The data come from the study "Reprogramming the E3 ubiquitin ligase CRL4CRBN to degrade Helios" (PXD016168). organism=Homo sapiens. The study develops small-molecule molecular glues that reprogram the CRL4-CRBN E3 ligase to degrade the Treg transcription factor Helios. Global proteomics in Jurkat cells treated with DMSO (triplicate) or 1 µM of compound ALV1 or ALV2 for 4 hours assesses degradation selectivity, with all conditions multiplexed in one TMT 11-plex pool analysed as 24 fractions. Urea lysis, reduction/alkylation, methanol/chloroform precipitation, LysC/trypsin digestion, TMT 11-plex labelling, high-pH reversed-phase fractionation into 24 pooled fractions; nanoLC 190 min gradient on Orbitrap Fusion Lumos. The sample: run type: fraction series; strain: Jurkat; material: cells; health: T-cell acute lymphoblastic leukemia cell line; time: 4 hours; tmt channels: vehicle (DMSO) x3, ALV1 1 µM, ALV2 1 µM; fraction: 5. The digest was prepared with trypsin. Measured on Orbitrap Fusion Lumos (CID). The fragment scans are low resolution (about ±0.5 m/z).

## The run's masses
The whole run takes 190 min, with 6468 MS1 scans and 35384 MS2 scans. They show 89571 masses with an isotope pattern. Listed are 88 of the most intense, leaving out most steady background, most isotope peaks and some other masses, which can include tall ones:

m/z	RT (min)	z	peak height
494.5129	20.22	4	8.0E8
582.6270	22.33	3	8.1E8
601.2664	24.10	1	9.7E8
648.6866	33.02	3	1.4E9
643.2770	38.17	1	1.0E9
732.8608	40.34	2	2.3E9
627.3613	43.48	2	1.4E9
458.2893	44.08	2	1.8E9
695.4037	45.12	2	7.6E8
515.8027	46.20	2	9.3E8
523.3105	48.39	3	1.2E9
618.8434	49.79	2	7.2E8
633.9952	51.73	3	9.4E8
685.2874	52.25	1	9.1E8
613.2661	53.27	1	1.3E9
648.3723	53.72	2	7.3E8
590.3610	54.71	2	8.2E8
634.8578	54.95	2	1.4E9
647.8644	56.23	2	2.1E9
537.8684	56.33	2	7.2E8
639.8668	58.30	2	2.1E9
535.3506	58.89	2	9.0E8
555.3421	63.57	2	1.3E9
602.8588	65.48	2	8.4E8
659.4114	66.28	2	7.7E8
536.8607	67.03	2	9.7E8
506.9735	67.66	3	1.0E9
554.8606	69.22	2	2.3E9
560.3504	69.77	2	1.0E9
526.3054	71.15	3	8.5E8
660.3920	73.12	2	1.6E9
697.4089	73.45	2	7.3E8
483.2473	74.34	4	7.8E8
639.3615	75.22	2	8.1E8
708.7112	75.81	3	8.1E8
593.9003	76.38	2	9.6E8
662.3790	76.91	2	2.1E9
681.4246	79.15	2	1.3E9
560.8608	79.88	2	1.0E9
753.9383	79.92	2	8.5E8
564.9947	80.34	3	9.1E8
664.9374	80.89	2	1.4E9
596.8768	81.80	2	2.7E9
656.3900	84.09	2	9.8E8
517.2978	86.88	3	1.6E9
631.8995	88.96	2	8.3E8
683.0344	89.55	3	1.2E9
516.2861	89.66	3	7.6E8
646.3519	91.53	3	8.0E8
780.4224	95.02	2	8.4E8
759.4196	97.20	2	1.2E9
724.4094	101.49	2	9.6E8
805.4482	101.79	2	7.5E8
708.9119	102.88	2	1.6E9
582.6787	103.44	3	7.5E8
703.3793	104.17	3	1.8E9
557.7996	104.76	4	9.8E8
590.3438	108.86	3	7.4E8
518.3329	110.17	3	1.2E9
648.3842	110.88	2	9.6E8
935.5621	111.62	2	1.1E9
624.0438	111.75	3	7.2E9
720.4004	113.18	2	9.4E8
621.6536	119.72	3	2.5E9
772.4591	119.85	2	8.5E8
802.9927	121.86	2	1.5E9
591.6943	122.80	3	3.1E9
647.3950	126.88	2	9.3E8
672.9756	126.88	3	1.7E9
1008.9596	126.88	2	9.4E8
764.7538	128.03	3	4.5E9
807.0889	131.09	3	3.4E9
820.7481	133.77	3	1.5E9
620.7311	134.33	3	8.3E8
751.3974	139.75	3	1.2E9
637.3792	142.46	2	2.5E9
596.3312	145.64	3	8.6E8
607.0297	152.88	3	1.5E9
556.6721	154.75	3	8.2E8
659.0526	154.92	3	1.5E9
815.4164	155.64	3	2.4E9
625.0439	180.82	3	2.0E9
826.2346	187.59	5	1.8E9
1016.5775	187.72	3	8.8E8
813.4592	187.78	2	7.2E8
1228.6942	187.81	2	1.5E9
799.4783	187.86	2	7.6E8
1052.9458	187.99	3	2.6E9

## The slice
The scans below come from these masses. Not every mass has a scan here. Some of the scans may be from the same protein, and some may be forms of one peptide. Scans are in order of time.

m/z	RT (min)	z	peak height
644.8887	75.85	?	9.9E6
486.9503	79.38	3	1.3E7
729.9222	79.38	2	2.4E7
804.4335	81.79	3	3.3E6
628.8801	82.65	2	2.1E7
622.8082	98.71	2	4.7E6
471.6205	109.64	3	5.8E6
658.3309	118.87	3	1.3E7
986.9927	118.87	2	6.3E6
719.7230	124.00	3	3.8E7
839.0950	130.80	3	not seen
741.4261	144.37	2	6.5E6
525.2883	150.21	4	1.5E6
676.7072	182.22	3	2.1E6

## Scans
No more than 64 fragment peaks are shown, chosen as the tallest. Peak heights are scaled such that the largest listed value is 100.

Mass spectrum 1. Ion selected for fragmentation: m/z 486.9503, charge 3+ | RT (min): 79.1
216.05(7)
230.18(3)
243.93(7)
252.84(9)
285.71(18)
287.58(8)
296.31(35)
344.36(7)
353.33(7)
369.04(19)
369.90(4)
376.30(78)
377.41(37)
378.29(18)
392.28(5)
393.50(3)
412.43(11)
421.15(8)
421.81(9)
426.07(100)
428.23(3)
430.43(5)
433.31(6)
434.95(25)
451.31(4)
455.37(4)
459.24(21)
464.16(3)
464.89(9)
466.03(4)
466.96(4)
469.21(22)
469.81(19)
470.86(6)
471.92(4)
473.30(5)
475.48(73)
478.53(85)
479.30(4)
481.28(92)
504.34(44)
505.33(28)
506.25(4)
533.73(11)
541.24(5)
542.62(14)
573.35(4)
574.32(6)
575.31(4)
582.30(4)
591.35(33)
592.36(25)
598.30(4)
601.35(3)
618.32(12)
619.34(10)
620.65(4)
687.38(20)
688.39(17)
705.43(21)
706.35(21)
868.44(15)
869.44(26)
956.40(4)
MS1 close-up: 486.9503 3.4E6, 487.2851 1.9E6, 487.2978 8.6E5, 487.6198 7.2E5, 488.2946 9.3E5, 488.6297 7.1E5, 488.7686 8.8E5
Peptide: [TMT6plex]-GAFLSYSQK[TMT6plex] (almost certain, 99%)
Labelled peaks: 426.07 -> b6-H2O++ | 481.28 -> parent-H2O+++ | 478.53 -> b7++ | 376.30 -> y1 | 504.34 -> y2 | 296.31 -> y3++ | 591.35 -> y3 | 434.95 -> b6++ | 705.43 -> b5 | 687.38 -> b5-H2O | 868.44 -> b6 | 542.62 -> b8++ or y7-H2O++ | 618.32 -> b4 | 412.43 -> y5-H2O++ | 252.84 -> y2++ | 421.15 -> y5++ | 353.33 -> b5++ | 574.32 -> y3-NH3 | 573.35 -> y3-H2O

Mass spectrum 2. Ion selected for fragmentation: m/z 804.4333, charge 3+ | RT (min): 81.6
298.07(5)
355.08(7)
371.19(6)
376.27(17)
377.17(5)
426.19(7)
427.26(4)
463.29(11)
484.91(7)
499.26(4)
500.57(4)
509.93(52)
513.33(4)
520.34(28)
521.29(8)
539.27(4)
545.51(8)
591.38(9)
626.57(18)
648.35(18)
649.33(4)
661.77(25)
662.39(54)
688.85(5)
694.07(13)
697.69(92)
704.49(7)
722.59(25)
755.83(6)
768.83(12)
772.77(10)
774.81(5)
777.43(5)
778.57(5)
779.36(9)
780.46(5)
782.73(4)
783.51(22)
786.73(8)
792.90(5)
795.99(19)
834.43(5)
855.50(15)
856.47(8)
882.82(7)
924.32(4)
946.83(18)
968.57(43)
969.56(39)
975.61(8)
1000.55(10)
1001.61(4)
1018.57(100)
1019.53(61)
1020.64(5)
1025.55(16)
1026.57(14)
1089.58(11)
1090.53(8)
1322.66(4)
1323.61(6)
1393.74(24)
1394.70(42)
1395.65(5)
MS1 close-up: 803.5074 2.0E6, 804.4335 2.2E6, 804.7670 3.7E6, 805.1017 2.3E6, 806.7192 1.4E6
Peptide: [TMT6plex]-ASAEGPLLGPEAAPSGEGAGSK[TMT6plex] (almost certain, 99%)
Labelled peaks: 1018.57 -> y9 | 697.69 -> b13++ | 1019.53 -> y9 iso1 | 509.93 -> y9++ | 968.57 -> b8 | 520.34 -> y3 | 661.77 -> b12++ | 722.59 -> y14++ | 1393.74 -> b13 | 626.57 -> b11++ | 946.83 -> b19++ | 648.35 -> y5 | 376.27 -> y1 | 1025.55 -> b9 | 855.50 -> b7 | 694.07 -> y13++ | 463.29 -> y2 | 1089.58 -> y10 | 1000.55 -> y9-H2O | 779.36 -> y15++ | 591.38 -> y4 | 1090.53 -> y10 iso1 | 856.47 -> b7 iso1 | 521.29 -> y3 iso1 | 377.17 -> y1 iso1 | 834.43 -> y7 | 777.43 -> y6 | 649.33 -> y5 iso1 | 1322.66 -> b12 | 1001.61 -> y9-H2O iso1

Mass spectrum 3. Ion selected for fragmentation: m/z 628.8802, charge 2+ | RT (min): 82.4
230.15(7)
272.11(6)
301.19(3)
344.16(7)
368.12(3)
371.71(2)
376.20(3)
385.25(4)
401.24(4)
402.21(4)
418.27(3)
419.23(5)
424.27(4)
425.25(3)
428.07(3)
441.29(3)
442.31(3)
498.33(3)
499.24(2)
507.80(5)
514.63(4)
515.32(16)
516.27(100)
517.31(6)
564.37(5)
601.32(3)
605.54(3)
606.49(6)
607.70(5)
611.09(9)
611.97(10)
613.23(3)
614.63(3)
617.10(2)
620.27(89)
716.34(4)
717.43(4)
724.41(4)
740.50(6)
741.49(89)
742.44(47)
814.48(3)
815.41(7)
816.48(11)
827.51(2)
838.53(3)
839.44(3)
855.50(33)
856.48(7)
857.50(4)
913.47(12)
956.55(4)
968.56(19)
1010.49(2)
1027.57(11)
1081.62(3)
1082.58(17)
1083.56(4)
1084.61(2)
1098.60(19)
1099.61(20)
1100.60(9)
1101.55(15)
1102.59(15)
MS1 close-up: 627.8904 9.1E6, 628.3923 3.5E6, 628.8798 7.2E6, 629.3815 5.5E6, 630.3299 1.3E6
Peptide: [TMT6plex]-NGDILLLNR (almost certain, 99%)
Labelled peaks: 516.27 -> b3 | 620.27 -> parent-H2O++ | 741.49 -> y6 | 855.50 -> b6 | 968.56 -> b7 | 1082.58 -> b8 | 515.32 -> y4 | 913.47 -> y8 | 344.16 -> b1 | 517.31 -> b3 iso1 | 272.11 -> y2-NH3 | 385.25 -> y3-NH3 | 1083.56 -> b8 iso1 | 402.21 -> y3 | 401.24 -> b2 | 601.32 -> a4 | 827.51 -> a6

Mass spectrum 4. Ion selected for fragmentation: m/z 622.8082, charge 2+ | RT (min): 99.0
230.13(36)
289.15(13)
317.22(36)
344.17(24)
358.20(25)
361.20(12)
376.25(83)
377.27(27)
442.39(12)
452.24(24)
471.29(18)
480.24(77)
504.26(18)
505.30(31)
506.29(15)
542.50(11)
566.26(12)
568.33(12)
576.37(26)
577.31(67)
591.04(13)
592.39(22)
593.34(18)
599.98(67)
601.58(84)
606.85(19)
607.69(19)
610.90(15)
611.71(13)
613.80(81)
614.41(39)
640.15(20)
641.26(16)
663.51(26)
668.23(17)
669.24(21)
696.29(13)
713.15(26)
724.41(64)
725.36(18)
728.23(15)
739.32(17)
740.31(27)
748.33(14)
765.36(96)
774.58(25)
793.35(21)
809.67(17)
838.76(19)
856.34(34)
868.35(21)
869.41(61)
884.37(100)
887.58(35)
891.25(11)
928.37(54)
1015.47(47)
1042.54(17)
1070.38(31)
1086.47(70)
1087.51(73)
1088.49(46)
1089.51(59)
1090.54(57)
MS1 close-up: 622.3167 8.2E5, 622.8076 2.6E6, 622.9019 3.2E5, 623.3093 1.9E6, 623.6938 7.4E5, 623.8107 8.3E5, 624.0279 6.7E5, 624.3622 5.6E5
Peptide: [TMT6plex]-SYPFC[Carbamidomethyl]WR (almost certain, 99%)
Labelled peaks: 884.37 -> b5 | 765.36 -> y5 | 613.80 -> parent-H2O++ | 480.24 -> b2 | 577.31 -> b3 | 724.41 -> b4 | 928.37 -> y6 | 317.22 -> b1 | 1070.38 -> b6 | 344.17 -> y2-NH3 | 452.24 -> a2 | 725.36 -> b4 iso1 | 668.23 -> y4 | 1042.54 -> a6 | 748.33 -> y5-NH3 | 289.15 -> a1 | 361.20 -> y2

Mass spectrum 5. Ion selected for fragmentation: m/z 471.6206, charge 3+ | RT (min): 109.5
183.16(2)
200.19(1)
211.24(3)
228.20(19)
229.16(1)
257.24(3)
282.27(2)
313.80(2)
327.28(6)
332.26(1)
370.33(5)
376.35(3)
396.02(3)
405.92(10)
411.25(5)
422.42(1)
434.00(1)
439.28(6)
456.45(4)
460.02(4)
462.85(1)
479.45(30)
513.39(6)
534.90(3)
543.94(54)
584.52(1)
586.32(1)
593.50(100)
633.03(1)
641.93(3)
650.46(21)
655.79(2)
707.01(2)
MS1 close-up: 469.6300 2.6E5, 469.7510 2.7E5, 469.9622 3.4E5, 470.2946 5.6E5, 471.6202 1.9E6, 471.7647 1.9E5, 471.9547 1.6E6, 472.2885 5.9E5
Peptide: LNVEFALIHK[TMT6plex] (almost certain, 99%)
Labelled peaks: 593.50 -> y8++ | 543.94 -> y7++ | 479.45 -> y6++ | 650.46 -> y9++ | 228.20 -> b2 | 405.92 -> y5++ | 439.28 -> b4-NH3 | 327.28 -> b3 | 513.39 -> y2 | 370.33 -> y4++ | 456.45 -> b4 | 211.24 -> b2-NH3 | 376.35 -> y1 | 534.90 -> y7-H2O++ | 257.24 -> y2++

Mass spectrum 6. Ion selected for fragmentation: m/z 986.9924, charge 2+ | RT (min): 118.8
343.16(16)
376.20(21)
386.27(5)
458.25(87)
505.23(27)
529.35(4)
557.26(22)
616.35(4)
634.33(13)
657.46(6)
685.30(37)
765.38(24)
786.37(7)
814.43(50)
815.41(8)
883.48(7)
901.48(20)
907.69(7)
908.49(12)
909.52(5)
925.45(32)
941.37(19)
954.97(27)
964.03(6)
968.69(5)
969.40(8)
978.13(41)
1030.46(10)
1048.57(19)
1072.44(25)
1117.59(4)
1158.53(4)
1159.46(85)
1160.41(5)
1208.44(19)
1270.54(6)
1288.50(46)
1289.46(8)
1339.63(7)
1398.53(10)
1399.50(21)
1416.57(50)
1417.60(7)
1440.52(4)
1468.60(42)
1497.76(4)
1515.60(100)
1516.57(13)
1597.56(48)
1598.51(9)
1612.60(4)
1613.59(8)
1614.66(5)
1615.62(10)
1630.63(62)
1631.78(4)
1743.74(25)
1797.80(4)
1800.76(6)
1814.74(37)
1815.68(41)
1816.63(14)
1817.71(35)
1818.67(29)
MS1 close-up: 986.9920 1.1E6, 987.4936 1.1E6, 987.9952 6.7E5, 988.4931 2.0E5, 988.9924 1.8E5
Peptide: [TMT6plex]-IDVQESFC[Carbamidomethyl]MEEK[TMT6plex] (almost certain, 99%)
Labelled peaks: 1515.60 -> y10 | 458.25 -> b2 | 1159.46 -> y7 | 1630.63 -> y11 | 1416.57 -> y9 | 814.43 -> b5 | 1597.56 -> b11 | 1288.50 -> y8 | 1468.60 -> b10 | 978.13 -> parent-H2O++ | 685.30 -> b4 | 925.45 -> y5 | 505.23 -> y2 | 1072.44 -> y6 | 765.38 -> y4 | 557.26 -> b3 | 376.20 -> y1 | 1399.50 -> y9-NH3 | 901.48 -> b6 | 1048.57 -> b7 | 1208.44 -> b8 | 343.16 -> b1 | 634.33 -> y3 | 1516.57 -> y10 iso1 | 1030.46 -> b7-H2O | 1398.53 -> y9-H2O | 1598.51 -> b11 iso1 | 1613.59 -> y11-NH3 | 815.41 -> b5 iso1 | 1289.46 -> y8 iso1 | 883.48 -> b6-H2O | 786.37 -> a5 | 1417.60 -> y9 iso1 | 1339.63 -> b9 | 657.46 -> a4 | 1270.54 -> y8-H2O | 1614.66 -> y11-NH3 iso1 | 1160.41 -> y7 iso1 | 1497.76 -> y10-H2O | 1612.60 -> y11-H2O | 1631.78 -> y11 iso1 | 1440.52 -> a10 | 616.35 -> y3-H2O | 529.35 -> a3

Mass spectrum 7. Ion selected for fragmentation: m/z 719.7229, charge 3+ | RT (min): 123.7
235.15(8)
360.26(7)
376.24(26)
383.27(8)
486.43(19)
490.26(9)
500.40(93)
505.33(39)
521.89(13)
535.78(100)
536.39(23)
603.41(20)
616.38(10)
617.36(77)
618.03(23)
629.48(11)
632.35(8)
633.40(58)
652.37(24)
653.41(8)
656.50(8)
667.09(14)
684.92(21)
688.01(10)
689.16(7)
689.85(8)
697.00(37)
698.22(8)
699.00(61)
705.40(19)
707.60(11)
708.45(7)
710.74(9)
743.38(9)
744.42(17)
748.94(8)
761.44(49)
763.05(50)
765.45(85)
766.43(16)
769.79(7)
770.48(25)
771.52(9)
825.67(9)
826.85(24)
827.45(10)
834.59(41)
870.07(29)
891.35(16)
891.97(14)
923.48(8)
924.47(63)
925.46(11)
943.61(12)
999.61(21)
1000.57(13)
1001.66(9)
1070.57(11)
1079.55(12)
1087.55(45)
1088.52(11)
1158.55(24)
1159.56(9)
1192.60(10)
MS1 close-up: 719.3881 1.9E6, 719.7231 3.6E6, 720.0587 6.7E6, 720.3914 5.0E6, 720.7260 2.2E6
Peptide: [TMT6plex]-FQFLPHAYYQQEK[TMT6plex] (almost certain, 99%)
Labelled peaks: 535.78 -> b7++ | 500.40 -> b6++ | 765.45 -> b4 | 617.36 -> b8++ | 924.47 -> y5 | 699.00 -> b9++ | 633.40 -> y3 | 763.05 -> b10++ | 761.44 -> y4 | 1087.55 -> y6 | 505.33 -> y2 or b2 | 697.00 -> y9++ | 376.24 -> y1 | 1158.55 -> y7 | 652.37 -> b3 | 826.85 -> y11++ or b11++ | 999.61 -> b6 | 744.42 -> y4-NH3 or y10-H2O++ | 891.35 -> b12++ or y12++ | 766.43 -> b4 iso1 | 1000.57 -> b6 iso1 | 1070.57 -> b7 | 925.46 -> y5 iso1 | 1088.52 -> y6 iso1 | 616.38 -> y3-NH3 | 688.01 -> y9-H2O++ | 743.38 -> y4-H2O | 1159.56 -> y7 iso1 | 653.41 -> b3 iso1 | 689.85 -> b9-H2O++ | 383.27 -> b4++

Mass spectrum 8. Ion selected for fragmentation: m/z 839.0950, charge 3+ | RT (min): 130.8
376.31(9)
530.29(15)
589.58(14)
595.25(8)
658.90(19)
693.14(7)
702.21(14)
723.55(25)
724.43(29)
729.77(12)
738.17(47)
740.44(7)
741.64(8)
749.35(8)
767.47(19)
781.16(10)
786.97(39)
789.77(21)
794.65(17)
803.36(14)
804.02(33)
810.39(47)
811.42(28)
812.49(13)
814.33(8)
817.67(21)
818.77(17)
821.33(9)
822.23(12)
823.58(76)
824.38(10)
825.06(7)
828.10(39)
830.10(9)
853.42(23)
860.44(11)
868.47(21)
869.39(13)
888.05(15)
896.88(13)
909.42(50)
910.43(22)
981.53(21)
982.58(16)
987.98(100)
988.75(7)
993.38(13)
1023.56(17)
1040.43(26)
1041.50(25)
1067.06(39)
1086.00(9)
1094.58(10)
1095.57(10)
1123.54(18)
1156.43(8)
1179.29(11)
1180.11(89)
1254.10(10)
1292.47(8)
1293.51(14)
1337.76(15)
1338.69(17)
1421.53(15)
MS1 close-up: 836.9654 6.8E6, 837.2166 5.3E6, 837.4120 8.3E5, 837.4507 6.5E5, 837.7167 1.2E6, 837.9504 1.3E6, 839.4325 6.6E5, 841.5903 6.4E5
Peptide: [TMT6plex]-DGQPLAGLIQDHMVSGASMTTR at M+1 (highly likely, 95%)
Labelled peaks: 823.58 -> y15++ | 909.42 -> y9 | 810.39 -> y8 | 738.17 -> b12++ | 1040.43 -> y10 | 853.42 -> b14++ | 910.43 -> y9 iso1 | 981.53 -> b8 | 868.47 -> b7 | 767.47 -> y14++ | 982.58 -> b8 iso1 | 530.29 -> b3 | 1337.76 -> b11 | 803.36 -> b13++ | 589.58 -> y11++ | 869.39 -> b7 iso1 | 1094.58 -> b9 | 1086.00 -> y21++ | 595.25 -> y5 | 1292.47 -> y12 | 740.44 -> b5

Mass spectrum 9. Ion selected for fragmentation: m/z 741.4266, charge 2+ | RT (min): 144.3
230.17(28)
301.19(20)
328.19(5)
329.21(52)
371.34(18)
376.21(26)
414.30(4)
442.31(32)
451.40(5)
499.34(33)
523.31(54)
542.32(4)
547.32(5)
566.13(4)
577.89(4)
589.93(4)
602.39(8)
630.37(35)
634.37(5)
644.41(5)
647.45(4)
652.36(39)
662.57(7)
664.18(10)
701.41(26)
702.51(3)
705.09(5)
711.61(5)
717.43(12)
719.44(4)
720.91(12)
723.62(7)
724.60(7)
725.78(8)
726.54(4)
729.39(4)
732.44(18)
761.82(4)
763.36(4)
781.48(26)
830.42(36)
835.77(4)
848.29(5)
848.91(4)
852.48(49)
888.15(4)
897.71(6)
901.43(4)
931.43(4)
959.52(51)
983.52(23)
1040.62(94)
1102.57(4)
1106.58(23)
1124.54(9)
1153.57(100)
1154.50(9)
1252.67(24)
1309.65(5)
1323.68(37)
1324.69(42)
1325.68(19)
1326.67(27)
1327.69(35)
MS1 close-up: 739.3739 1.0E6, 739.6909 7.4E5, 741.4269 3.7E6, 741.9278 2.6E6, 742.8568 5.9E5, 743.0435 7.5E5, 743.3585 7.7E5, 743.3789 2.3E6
Peptide: no peptide assigned

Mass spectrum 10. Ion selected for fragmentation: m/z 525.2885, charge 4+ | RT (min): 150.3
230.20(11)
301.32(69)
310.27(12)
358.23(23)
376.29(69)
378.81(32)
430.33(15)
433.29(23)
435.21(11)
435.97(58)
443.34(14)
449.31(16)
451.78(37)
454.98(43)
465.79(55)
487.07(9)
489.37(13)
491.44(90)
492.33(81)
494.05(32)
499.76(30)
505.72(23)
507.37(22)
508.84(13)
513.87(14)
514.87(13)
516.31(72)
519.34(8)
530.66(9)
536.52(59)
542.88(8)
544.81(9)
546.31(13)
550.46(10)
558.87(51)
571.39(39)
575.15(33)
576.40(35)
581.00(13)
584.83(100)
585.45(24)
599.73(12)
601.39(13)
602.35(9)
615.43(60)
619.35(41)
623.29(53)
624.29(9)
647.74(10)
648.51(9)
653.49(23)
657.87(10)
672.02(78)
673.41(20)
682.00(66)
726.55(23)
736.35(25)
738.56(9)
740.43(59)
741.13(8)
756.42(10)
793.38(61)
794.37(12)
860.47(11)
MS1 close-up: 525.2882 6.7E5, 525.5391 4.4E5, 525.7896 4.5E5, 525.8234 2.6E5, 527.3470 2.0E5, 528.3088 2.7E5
Peptide: [TMT6plex]-FDMIGHWIIHQDK[TMT6plex] (almost certain, 99%)
Labelled peaks: 584.83 -> y7++ | 491.44 -> y2 | 672.02 -> b9++ | 376.29 -> y1 | 682.00 -> y9++ | 793.38 -> b5 | 615.43 -> b8++ | 740.43 -> b10++ | 536.52 -> y11+++ or b11+++ | 465.79 -> b6++ | 623.29 -> b3 | 558.87 -> b7++ | 454.98 -> y9+++ | 619.35 -> y3 | 736.35 -> b4 | 653.49 -> y8++ | 358.23 -> y1-H2O | 601.39 -> y3-H2O | 310.27 -> y3++ | 794.37 -> b5 iso1 | 756.42 -> y4 | 624.29 -> b3 iso1 | 738.56 -> y10++

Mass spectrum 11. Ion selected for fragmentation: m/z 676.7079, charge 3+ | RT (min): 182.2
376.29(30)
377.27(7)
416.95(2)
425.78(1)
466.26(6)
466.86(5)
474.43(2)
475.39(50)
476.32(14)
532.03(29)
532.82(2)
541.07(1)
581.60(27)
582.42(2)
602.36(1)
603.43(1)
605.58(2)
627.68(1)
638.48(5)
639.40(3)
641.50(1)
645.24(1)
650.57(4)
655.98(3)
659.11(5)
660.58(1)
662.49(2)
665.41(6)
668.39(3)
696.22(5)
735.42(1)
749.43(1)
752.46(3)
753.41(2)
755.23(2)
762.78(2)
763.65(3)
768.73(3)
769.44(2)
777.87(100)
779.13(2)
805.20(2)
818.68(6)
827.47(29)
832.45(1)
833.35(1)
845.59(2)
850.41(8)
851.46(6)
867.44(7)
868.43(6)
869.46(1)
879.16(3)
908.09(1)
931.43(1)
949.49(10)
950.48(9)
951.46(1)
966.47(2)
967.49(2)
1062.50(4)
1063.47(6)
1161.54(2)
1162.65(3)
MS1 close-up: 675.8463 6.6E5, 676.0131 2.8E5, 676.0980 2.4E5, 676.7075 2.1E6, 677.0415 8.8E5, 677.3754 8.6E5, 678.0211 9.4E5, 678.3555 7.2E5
Peptide: [TMT6plex]-EN[Deamidated]GAFTVLVDNYVK[TMT6plex] (highly likely, 90%)
Labelled peaks: 777.87 -> y12++ or b12++ | 475.39 -> y2 | 376.29 -> y1 | 532.03 -> b8++ | 581.60 -> b9++ | 476.32 -> y2 iso1 | 949.49 -> b7 | 850.41 -> b6 | 867.44 -> y5 | 377.27 -> y1 iso1 | 466.26 -> b7-H2O++ | 638.48 -> y3 | 1062.50 -> b8 | 752.46 -> y4 | 1161.54 -> b9 | 753.41 -> y4 iso1

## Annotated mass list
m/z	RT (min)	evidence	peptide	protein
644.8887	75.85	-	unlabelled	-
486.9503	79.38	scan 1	[TMT6plex]-GAFLSYSQK[TMT6plex]	POLR1A
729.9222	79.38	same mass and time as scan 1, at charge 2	[TMT6plex]-GAFLSYSQK[TMT6plex]	POLR1A
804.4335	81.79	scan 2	[TMT6plex]-ASAEGPLLGPEAAPSGEGAGSK[TMT6plex]	CHLSN
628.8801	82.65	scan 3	[TMT6plex]-NGDILLLNR	POLR1A
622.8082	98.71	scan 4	[TMT6plex]-SYPFC[Carbamidomethyl]WR	IARS1
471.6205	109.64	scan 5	LNVEFALIHK[TMT6plex]	PRPS2
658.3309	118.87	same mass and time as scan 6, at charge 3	[TMT6plex]-IDVQESFC[Carbamidomethyl]MEEK[TMT6plex]	POLR1A
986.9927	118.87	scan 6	[TMT6plex]-IDVQESFC[Carbamidomethyl]MEEK[TMT6plex]	POLR1A
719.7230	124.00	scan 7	[TMT6plex]-FQFLPHAYYQQEK[TMT6plex]	POLR1A
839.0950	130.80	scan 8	[TMT6plex]-DGQPLAGLIQDHMVSGASMTTR at M+1	POLR1A
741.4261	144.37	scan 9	unlabelled	-
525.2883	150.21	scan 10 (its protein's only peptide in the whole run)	[TMT6plex]-FDMIGHWIIHQDK[TMT6plex]	PGBD2 (rests on one peptide)
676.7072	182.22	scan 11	[TMT6plex]-EN[Deamidated]GAFTVLVDNYVK[TMT6plex]	IARS1

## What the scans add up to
- Scans 1, 3, 6, 7 and 8: 5 peptides of DNA-directed RNA polymerase I subunit RPA1 (POLR1A, O95602). These scans cover residues 544-552, 623-644, 1087-1095, 1297-1308 and 1319-1331 of its 1720 residues.
- Scans 4 and 11: 2 peptides of Isoleucine--tRNA ligase, cytoplasmic (IARS1, P41252). These scans cover residues 301-314 and 396-402 of its 1262 residues.